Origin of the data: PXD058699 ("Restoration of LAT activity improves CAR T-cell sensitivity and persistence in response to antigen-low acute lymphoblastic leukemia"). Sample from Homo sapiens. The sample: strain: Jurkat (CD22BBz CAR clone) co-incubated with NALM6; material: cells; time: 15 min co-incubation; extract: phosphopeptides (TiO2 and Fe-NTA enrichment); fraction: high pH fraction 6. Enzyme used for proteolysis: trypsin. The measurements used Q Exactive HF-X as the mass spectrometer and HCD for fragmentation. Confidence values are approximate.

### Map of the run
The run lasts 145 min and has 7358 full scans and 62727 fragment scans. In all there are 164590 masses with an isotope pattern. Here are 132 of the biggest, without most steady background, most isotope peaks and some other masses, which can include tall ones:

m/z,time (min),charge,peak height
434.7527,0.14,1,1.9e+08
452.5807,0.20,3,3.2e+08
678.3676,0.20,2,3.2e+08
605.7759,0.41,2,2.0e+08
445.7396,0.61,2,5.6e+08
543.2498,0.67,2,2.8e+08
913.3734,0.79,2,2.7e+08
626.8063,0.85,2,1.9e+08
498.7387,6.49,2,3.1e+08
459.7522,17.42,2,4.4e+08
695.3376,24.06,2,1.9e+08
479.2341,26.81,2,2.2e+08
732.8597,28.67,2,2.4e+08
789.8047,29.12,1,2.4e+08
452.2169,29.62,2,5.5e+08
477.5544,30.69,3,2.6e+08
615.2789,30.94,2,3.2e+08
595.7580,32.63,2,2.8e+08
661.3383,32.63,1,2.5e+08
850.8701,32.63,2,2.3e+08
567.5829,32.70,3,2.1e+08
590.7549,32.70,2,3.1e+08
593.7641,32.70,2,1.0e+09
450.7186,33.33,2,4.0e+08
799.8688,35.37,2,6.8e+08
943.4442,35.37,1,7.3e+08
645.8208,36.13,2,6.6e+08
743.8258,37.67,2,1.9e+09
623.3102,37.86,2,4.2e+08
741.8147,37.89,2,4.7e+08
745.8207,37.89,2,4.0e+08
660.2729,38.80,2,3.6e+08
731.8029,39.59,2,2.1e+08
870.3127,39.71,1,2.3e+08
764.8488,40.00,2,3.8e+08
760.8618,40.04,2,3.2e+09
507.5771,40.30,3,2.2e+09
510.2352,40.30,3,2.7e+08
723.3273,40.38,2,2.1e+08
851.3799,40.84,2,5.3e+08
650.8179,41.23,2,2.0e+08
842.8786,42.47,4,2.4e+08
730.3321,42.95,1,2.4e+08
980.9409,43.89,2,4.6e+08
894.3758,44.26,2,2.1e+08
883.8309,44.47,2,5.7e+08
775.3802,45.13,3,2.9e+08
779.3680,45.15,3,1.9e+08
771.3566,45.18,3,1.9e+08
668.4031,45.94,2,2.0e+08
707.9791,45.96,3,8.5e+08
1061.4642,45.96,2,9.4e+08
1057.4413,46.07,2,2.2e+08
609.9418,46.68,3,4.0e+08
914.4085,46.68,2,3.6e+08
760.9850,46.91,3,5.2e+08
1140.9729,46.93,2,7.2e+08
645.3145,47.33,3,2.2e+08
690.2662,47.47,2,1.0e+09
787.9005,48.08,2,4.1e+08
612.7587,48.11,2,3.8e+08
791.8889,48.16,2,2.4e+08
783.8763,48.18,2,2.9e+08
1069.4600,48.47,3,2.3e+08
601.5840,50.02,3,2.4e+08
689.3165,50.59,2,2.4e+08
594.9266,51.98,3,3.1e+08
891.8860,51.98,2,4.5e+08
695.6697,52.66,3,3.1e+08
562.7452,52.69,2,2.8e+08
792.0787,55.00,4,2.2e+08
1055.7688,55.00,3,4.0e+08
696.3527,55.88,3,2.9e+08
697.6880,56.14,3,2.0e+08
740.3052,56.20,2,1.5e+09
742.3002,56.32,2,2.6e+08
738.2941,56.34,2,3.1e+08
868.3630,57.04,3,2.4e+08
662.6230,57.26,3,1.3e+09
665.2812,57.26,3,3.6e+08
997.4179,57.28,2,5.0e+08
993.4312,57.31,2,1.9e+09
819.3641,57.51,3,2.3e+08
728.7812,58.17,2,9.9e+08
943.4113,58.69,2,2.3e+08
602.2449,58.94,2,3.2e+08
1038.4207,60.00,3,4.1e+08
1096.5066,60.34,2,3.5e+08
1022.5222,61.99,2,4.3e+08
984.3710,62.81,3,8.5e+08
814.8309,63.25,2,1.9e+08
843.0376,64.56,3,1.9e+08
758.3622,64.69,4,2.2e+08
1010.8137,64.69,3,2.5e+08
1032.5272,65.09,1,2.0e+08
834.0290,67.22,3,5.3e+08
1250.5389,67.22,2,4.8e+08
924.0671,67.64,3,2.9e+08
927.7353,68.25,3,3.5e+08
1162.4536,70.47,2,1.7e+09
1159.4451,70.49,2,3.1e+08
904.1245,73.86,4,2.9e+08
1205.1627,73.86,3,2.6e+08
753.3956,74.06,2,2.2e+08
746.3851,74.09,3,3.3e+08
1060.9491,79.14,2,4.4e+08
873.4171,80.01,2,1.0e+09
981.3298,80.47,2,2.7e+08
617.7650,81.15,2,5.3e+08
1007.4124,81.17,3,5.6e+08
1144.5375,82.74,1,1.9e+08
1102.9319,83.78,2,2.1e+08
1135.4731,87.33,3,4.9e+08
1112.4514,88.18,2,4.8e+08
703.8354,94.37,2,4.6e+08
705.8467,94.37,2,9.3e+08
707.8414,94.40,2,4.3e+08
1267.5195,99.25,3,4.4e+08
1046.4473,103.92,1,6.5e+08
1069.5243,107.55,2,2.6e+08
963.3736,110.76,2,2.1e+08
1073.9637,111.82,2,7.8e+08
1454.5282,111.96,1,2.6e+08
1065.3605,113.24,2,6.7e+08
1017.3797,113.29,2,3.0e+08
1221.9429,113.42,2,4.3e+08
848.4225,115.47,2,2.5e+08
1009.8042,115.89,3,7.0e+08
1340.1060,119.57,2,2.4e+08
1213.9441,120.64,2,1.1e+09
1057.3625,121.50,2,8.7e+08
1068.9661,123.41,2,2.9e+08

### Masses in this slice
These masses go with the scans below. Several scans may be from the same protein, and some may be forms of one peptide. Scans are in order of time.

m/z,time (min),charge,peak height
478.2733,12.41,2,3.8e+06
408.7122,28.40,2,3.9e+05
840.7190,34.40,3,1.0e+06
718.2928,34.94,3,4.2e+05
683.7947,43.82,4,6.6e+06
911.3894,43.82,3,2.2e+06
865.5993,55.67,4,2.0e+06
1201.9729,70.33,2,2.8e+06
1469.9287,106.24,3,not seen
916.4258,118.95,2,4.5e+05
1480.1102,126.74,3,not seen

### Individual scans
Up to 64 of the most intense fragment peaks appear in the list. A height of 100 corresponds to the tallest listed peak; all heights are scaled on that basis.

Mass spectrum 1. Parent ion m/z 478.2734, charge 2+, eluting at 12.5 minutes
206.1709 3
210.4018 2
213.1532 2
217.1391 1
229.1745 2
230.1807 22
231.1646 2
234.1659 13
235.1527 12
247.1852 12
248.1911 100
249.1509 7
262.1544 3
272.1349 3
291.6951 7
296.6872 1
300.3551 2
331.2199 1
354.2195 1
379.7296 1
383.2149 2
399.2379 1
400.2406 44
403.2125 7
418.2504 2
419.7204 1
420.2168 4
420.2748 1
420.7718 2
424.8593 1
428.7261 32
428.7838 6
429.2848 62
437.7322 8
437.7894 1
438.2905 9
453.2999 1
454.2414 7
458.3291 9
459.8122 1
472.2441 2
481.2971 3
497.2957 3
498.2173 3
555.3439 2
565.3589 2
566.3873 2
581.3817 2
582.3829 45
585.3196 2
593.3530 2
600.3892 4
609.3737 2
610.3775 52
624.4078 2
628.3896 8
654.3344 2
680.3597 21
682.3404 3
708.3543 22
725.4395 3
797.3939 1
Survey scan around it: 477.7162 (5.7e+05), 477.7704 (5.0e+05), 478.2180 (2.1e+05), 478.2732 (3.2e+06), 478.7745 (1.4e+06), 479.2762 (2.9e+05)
Annotated peaks: a2 at 206.1709, b2-NH3 at 217.1391, y2-H2O at 230.1807, y2-NH3 at 231.1646, b2 at 234.1659, y2 at 248.1911, b5-H3PO4(2+) at 249.1509, b3 at 331.2199, b7-H3PO4(2+) at 354.2195, b4-H3PO4 at 400.2406, prec-H3PO4(2+) at 429.2848, y4 at 458.3291, b5-H3PO4 at 497.2957, b4 at 498.2173, b6-H3PO4 at 610.3775, y6-H3PO4 at 624.4078, a6 at 680.3597, b6 at 708.3543
Assignment: R[Label:13C(6)]APS[Phospho]PLPK[Label:2H(4)]
Probability correct: 99%
Source protein: Ubiquitin-associated domain-containing protein 1 (UBAC1, Q9BSL1)

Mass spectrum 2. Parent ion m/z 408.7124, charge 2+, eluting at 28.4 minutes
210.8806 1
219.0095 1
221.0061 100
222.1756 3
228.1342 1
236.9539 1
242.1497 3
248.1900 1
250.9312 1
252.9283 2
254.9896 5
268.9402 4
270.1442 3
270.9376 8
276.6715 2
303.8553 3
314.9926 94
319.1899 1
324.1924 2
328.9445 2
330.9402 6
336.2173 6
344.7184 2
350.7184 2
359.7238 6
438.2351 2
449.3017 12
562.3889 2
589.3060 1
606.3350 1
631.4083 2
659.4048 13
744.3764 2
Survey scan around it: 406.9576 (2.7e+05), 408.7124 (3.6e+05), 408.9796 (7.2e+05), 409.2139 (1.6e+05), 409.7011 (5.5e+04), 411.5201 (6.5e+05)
Annotated peaks: y2 at 222.1756, b3-H3PO4 at 270.1442, y3-NH3 at 319.1899, y3 at 336.2173, prec-H3PO4(2+) at 359.7238, y4 at 449.3017, y5 at 562.3889, y6-H2O at 631.4083
Assignment: S[Phospho]SLLNAK[Label:2H(4)]
Probability correct: 45%
Next best: S[Phospho]SILNAK[Label:2H(4)] (prob. 25%); SS[Phospho]ILNAK[Label:2H(4)] (prob. 15%)
Source protein: Rap guanine nucleotide exchange factor 6 (RAPGEF6, Q8TEU7) (or a close relative)

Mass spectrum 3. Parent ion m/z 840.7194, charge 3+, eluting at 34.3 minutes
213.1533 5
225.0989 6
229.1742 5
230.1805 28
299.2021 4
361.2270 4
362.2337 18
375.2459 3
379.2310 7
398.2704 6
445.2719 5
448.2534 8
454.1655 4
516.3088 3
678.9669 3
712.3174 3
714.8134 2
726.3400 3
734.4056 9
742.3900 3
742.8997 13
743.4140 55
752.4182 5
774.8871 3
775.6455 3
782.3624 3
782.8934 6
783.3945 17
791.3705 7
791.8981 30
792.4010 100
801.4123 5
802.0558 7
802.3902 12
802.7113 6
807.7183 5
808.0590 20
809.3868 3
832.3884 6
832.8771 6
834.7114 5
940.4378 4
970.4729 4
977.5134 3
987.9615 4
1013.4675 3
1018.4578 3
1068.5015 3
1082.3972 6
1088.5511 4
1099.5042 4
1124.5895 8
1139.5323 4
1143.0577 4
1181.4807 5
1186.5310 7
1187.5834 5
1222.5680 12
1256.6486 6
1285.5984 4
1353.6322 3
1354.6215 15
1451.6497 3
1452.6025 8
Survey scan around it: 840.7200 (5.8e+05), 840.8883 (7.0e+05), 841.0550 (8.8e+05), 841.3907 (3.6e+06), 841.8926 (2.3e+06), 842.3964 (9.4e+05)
Annotated peaks: b2 at 225.0989, y3 at 379.2310, y4-H3PO4 at 448.2534, b4 at 454.1655, b13(2+) at 714.8134, prec-H3PO4(3+) at 808.0590, prec-H2O(3+) at 834.7114, y8 at 977.5134, b18(2+) at 987.9615, b10 at 1082.3972, y20-H2O(2+) at 1139.5323, y21-H3PO4(2+) at 1143.0577, b11 at 1181.4807
Assignment: HSDNPSEEGEVK[Label:2H(4)]DDGLEK[Label:2H(4)]S[Phospho]PMK[Label:2H(4)]
Probability correct: 90%
Source protein: Chromodomain-helicase-DNA-binding protein 2 (CHD2, O14647)

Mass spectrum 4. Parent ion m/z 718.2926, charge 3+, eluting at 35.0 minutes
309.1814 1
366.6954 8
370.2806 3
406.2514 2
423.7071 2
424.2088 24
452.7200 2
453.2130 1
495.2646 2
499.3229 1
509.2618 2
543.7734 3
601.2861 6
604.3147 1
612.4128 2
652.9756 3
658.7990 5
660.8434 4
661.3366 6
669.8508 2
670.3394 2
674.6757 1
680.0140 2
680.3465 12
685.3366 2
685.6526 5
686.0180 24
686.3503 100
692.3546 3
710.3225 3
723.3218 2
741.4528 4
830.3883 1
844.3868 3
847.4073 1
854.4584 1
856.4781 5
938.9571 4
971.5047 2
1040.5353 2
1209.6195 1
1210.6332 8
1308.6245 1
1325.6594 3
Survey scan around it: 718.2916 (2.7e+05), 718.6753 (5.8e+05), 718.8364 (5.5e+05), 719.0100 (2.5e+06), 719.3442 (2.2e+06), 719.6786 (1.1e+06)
Annotated peaks: y6 at 680.3465, y11-NH3 at 1209.6195
Assignment: HS[Phospho]DNPS[Phospho]EEGEVK[Label:2H(4)]DDGLEK[Label:2H(4)]
Probability correct: 45%
Source protein: Chromodomain-helicase-DNA-binding protein 2 (CHD2, O14647), if the peptide is right

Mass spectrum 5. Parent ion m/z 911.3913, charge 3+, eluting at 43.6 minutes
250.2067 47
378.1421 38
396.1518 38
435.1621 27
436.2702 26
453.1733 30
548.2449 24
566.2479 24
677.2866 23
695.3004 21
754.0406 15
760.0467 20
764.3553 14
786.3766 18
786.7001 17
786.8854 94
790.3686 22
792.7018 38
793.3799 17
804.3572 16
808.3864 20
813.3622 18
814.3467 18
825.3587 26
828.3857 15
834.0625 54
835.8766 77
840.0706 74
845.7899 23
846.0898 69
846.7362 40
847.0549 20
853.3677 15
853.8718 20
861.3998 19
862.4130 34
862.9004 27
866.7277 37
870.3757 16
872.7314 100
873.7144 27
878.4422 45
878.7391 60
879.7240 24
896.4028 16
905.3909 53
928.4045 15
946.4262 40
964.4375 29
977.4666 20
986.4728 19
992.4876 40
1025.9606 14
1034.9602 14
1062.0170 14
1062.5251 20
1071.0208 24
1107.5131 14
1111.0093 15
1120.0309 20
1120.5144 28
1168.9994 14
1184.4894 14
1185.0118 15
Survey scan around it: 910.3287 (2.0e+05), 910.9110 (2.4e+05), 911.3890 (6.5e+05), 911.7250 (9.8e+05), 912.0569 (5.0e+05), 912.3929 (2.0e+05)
Annotated peaks: y2 at 250.2067, b3-H2O at 378.1421, b3 at 396.1518, b4-H2O at 435.1621, y4 at 436.2702, b4 at 453.1733, b5-H2O at 548.2449, b6-H2O at 677.2866, b6 at 695.3004, y7-NH3 at 764.3553, y14-H3PO4(2+) at 786.8854, b7-H2O at 790.3686, b7 at 808.3864, y21(3+) at 825.3587, y14(2+) at 835.8766, y8 at 878.4422, prec-H2O(3+) at 905.3909, b9-H3PO4 at 964.4375, y9 at 992.4876, y18-H3PO4(2+) at 1034.9602, y10 at 1107.5131, y20(2+) at 1168.9994
Assignment: EEHGIELSS[Phospho]PR[Label:13C(6)]HS[Phospho]DNPSEEGEVK[Label:2H(4)]
Probability correct: 98%
Source protein: Chromodomain-helicase-DNA-binding protein 2 (CHD2, O14647)

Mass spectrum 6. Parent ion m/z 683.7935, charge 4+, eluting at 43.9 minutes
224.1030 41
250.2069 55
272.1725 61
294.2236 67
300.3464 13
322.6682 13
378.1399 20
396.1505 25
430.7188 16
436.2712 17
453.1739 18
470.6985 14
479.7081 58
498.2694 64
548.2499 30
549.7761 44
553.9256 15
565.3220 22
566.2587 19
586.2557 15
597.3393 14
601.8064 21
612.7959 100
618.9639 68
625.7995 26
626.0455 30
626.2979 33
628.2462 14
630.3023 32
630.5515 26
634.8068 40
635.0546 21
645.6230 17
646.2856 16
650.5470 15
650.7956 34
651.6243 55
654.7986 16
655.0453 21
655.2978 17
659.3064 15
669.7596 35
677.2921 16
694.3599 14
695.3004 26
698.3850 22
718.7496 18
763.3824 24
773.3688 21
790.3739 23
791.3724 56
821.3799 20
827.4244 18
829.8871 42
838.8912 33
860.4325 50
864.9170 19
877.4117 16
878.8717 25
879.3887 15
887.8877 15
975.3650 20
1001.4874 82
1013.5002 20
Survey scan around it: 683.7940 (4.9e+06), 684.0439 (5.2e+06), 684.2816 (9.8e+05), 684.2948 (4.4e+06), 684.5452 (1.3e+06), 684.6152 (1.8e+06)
Annotated peaks: y2 at 250.2069, b3-H2O at 378.1399, b3 at 396.1505, y8-H3PO4(2+) at 430.7188, y4 at 436.2712, b4 at 453.1739, y8-H2O(2+) at 470.6985, y8(2+) at 479.7081, b5-H2O at 548.2499, y5 at 565.3220, b5 at 566.2587, prec-H3PO4(4+) at 659.3064, b6-H2O at 677.2921, y6 at 694.3599, b6 at 695.3004, y7-H3PO4 at 763.3824, b7-H2O at 790.3739, b15-H3PO4(2+) at 838.8912, y8-H3PO4 at 860.4325, b8-H3PO4 at 877.4117, b15-H2O(2+) at 878.8717, y15(2+) at 879.3887, b15(2+) at 887.8877
Assignment: EEHGIELS[Phospho]SPR[Label:13C(6)]HSDNPS[Phospho]EEGEVK[Label:2H(4)]
Probability correct: 45%
Next best: EEHGIELSS[Phospho]PR[Label:13C(6)]HSDNPS[Phospho]EEGEVK[Label:2H(4)] (prob. 40%); EEHGIELSSPR[Label:13C(6)]HS[Phospho]DNPS[Phospho]EEGEVK[Label:2H(4)] (prob. 10%)
Source protein: Chromodomain-helicase-DNA-binding protein 2 (CHD2, O14647)

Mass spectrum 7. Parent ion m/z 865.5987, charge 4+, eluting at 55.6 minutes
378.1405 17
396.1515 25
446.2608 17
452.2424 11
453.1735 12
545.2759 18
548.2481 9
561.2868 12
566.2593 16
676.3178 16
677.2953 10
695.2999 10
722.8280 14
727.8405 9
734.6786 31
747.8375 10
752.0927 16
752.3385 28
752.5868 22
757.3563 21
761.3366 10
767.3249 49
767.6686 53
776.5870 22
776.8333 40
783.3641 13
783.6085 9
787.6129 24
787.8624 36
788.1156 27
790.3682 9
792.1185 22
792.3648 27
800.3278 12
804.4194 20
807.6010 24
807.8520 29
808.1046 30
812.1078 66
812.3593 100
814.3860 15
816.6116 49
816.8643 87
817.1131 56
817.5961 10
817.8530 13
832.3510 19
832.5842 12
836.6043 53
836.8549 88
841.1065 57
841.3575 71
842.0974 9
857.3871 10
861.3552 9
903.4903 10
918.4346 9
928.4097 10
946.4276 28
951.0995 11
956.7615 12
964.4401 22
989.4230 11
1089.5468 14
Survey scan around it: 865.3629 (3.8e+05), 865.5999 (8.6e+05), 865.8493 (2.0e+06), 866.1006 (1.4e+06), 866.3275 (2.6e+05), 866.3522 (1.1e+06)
Annotated peaks: b3-H2O at 378.1405, b3 at 396.1515, y4 at 446.2608, y8(2+) at 452.2424, b4 at 453.1735, y10(2+) at 545.2759, b5-H2O at 548.2481, y5 at 561.2868, b5 at 566.2593, y6 at 676.3178, b6-H2O at 677.2953, b6 at 695.2999, y14-H3PO4(2+) at 757.3563, b13-H3PO4(2+) at 761.3366, b7-H2O at 790.3682, y7 at 804.4194, y15-H3PO4(2+) at 814.3860, prec-H3PO4(4+) at 841.1065, prec-H3PO4(4+)+i at 841.3575, prec-NH3(4+) at 861.3552, y8 at 903.4903, b9-H3PO4 at 964.4401, y10 at 1089.5468
Assignment: EEHGIELSS[Phospho]PRHS[Phospho]DNPS[Phospho]EEGEVKDDGLEK
Probability correct: 50%
Next best: EEHGIELS[Phospho]SPRHS[Phospho]DNPS[Phospho]EEGEVKDDGLEK (prob. 30%); EEHGIELS[Phospho]S[Phospho]PRHSDNPS[Phospho]EEGEVKDDGLEK (prob. 15%)
Source protein: Chromodomain-helicase-DNA-binding protein 2 (CHD2, O14647)

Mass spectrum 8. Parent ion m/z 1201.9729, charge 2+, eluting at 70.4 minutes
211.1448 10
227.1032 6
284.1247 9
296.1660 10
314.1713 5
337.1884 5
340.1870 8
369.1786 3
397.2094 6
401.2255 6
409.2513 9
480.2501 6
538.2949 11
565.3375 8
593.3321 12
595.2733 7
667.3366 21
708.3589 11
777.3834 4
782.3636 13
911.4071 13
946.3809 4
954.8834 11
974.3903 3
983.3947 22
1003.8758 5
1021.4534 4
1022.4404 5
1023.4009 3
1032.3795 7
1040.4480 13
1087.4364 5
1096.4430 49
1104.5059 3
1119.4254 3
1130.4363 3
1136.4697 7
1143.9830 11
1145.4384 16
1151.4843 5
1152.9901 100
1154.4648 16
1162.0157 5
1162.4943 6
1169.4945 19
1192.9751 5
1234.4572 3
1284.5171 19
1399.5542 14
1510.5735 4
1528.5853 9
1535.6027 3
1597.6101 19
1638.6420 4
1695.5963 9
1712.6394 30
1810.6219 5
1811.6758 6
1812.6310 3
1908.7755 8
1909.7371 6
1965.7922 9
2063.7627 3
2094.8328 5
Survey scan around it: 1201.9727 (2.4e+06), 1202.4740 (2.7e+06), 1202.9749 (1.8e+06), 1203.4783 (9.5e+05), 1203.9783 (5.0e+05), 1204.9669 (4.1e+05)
Annotated peaks: b2 at 211.1448, internal PE at 227.1032, internal PEG at 284.1247, y2 at 296.1660, b3 at 340.1870, internal GPVD at 369.1786, b4 at 397.2094, y3 at 409.2513, internal PEGPV at 480.2501, y4 at 538.2949, a6 at 565.3375, b6 at 593.3321, internal PEGPVD at 595.2733, y5 at 667.3366, b7 at 708.3589, b8-H3PO4 at 777.3834, y6 at 782.3636, y7 at 911.4071, y16-H3PO4(2+) at 954.8834, y17-H3PO4(2+) at 983.3947, y16(2+) at 1003.8758, b10-H3PO4 at 1021.4534, y8-H2O at 1022.4404, y17(2+) at 1032.3795, y8 at 1040.4480, y19-H3PO4(2+) at 1096.4430, b10 at 1119.4254, b11-H3PO4 at 1136.4697, y19(2+) at 1145.4384, y9-H2O at 1151.4843, prec-H3PO4(2+) at 1152.9901, y9 at 1169.4945, prec-H2O(2+) at 1192.9751, b11 at 1234.4572, y10 at 1284.5171, y11 at 1399.5542, y12-H2O at 1510.5735, y12 at 1528.5853, y13-H3PO4 at 1597.6101, b15-H3PO4 at 1638.6420, y13 at 1695.5963, y14-H3PO4 at 1712.6394, y14 at 1810.6219, y16-H3PO4 at 1908.7755, y17-H3PO4 at 1965.7922, y17 at 2063.7627, y18-H3PO4 at 2094.8328
Assignment: LPEGPVDS[Phospho]EDDEEEDEEIDR[Label:13C(6)]
Probability correct: 99%
Source protein: Rap guanine nucleotide exchange factor 6 (RAPGEF6, Q8TEU7)

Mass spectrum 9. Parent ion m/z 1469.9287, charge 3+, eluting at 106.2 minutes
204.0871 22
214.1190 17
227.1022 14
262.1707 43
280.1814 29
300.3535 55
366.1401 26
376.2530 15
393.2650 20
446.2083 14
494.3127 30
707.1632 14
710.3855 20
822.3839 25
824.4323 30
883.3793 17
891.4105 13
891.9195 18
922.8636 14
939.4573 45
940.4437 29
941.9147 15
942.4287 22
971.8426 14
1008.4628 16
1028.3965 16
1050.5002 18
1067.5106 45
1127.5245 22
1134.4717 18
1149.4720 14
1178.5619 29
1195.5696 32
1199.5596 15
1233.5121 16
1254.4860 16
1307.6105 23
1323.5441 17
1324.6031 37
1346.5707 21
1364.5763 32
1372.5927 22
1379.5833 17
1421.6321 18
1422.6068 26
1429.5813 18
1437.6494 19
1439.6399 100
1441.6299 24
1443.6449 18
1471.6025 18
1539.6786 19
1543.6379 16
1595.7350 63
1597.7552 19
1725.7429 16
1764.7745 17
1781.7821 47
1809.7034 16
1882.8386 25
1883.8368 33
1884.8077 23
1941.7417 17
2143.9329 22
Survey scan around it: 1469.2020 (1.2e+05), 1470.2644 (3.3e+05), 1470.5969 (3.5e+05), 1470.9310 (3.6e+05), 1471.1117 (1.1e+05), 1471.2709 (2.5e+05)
Annotated peaks: b2 at 214.1190, y2-H2O at 262.1707, y2 at 280.1814, y3 at 393.2650, b4-H3PO4 at 446.2083, y4 at 494.3127, y6 at 710.3855, b7-H3PO4 at 822.3839, y7 at 824.4323, y16(2+) at 891.4105, y16(2+)+i at 891.9195, y8 at 939.4573, y17(2+) at 941.9147, y9-NH3 at 1050.5002, y9 at 1067.5106, y10-NH3 at 1178.5619, y10 at 1195.5696, y11-NH3 at 1307.6105, y11 at 1324.6031, y12-H2O at 1421.6321, y12-NH3 at 1422.6068, b12-H3PO4 at 1429.5813, y12 at 1439.6399, y14 at 1595.7350, y16-NH3 at 1764.7745, y16 at 1781.7821, y17 at 1882.8386, y17+i at 1883.8368
Assignment: NVS[Phospho]YK[Label:2H(4)]EDDDFETDS[Phospho]DDLIEMTGEGVDEQQDNSETIEK[Label:2H(4)]
Probability correct: 35%
Next best: NVS[Phospho]YK[Label:2H(4)]EDDDFET[Phospho]DSDDLIEMTGEGVDEQQDNSETIEK[Label:2H(4)] (prob. 30%); NVSYK[Label:2H(4)]EDDDFET[Phospho]DS[Phospho]DDLIEMTGEGVDEQQDNSETIEK[Label:2H(4)] (prob. 20%)
Source protein: Chromodomain-helicase-DNA-binding protein 2 (CHD2, O14647)

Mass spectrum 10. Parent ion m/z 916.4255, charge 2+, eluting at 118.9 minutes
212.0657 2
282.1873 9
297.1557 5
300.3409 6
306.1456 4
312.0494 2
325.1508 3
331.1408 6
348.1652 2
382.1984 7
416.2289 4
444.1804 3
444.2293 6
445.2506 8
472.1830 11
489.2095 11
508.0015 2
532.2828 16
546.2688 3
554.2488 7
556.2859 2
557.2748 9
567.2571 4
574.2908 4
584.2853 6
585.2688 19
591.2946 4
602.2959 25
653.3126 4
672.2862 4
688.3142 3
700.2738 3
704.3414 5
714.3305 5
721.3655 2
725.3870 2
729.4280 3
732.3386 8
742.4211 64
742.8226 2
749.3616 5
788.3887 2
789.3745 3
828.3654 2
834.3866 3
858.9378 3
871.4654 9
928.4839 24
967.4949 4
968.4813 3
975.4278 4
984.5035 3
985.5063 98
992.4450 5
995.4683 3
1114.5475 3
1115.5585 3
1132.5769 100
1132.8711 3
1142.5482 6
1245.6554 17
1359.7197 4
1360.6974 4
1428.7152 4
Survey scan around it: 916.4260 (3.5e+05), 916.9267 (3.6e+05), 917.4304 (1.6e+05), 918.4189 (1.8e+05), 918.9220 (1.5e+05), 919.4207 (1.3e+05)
Annotated peaks: y2 at 282.1873, b3 at 306.1456, y3 at 445.2506, b5-H3PO4 at 489.2095, y4 at 532.2828, b6-H3PO4 at 602.2959, b6 at 700.2738, y6-NH3 at 725.3870, y6 at 742.4211, b7-H3PO4 at 749.3616, y7 at 871.4654, y8 at 928.4839, y9-H2O at 967.4949, y9-NH3 at 968.4813, y9 at 985.5063, b10-H3PO4 at 992.4450, y10-NH3 at 1115.5585, y10 at 1132.5769, y11 at 1245.6554, y13-H3PO4 at 1428.7152
Assignment: SAFS[Phospho]NLFGGEPLSYTR[Label:13C(6)]
Probability correct: 99%
Source protein: Transferrin receptor protein 1 (TFRC, P02786)

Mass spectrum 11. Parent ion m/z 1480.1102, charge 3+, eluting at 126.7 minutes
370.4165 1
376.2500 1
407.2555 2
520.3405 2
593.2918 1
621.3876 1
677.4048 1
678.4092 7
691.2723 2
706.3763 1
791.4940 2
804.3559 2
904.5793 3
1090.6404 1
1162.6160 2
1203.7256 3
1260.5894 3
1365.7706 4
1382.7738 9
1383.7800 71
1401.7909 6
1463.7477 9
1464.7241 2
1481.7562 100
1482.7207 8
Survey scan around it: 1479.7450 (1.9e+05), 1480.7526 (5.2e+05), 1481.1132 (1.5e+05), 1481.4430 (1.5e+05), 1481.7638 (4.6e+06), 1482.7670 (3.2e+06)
Annotated peaks: no assignments
Assignment: none found

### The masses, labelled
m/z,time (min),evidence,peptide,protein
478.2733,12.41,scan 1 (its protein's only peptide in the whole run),R[Label:13C(6)]APS[Phospho]PLPK[Label:2H(4)],UBAC1 (rests on one peptide)
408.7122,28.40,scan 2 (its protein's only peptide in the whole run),S[Phospho]SLLNAK[Label:2H(4)] (site uncertain),RAPGEF6 (or a close relative) (rests on one peptide)
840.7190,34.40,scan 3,HSDNPSEEGEVK[Label:2H(4)]DDGLEK[Label:2H(4)]S[Phospho]PMK[Label:2H(4)],CHD2
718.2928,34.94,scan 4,HS[Phospho]DNPS[Phospho]EEGEVK[Label:2H(4)]DDGLEK[Label:2H(4)] (only a guess),"CHD2, if the peptide is right"
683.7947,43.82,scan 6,EEHGIELS[Phospho]SPR[Label:13C(6)]HSDNPS[Phospho]EEGEVK[Label:2H(4)] (site uncertain),CHD2
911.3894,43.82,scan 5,EEHGIELSS[Phospho]PR[Label:13C(6)]HS[Phospho]DNPSEEGEVK[Label:2H(4)],CHD2
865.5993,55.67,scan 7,EEHGIELSS[Phospho]PRHS[Phospho]DNPS[Phospho]EEGEVKDDGLEK (site uncertain),CHD2
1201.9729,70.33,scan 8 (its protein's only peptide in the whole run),LPEGPVDS[Phospho]EDDEEEDEEIDR[Label:13C(6)],RAPGEF6 (rests on one peptide)
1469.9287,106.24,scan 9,NVS[Phospho]YK[Label:2H(4)]EDDDFETDS[Phospho]DDLIEMTGEGVDEQQDNSETIEK[Label:2H(4)] (site uncertain),CHD2
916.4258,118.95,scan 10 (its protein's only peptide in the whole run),SAFS[Phospho]NLFGGEPLSYTR[Label:13C(6)],TFRC (rests on one peptide)
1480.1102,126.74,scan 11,unassigned,-

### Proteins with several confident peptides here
- Scans 2 and 8: 2 peptides of Rap guanine nucleotide exchange factor 6 (RAPGEF6, Q8TEU7). These scans cover residues 223-242 and 1093-1099 of its 1601 residues. 1 of the peptides could also come from a close relative.
- Scans 3, 5, 6, 7 and 9: 4 peptides of Chromodomain-helicase-DNA-binding protein 2 (CHD2, O14647). These scans cover residues 229-265 and 1357-1389 of its 1828 residues. Scan 4 may belong here too.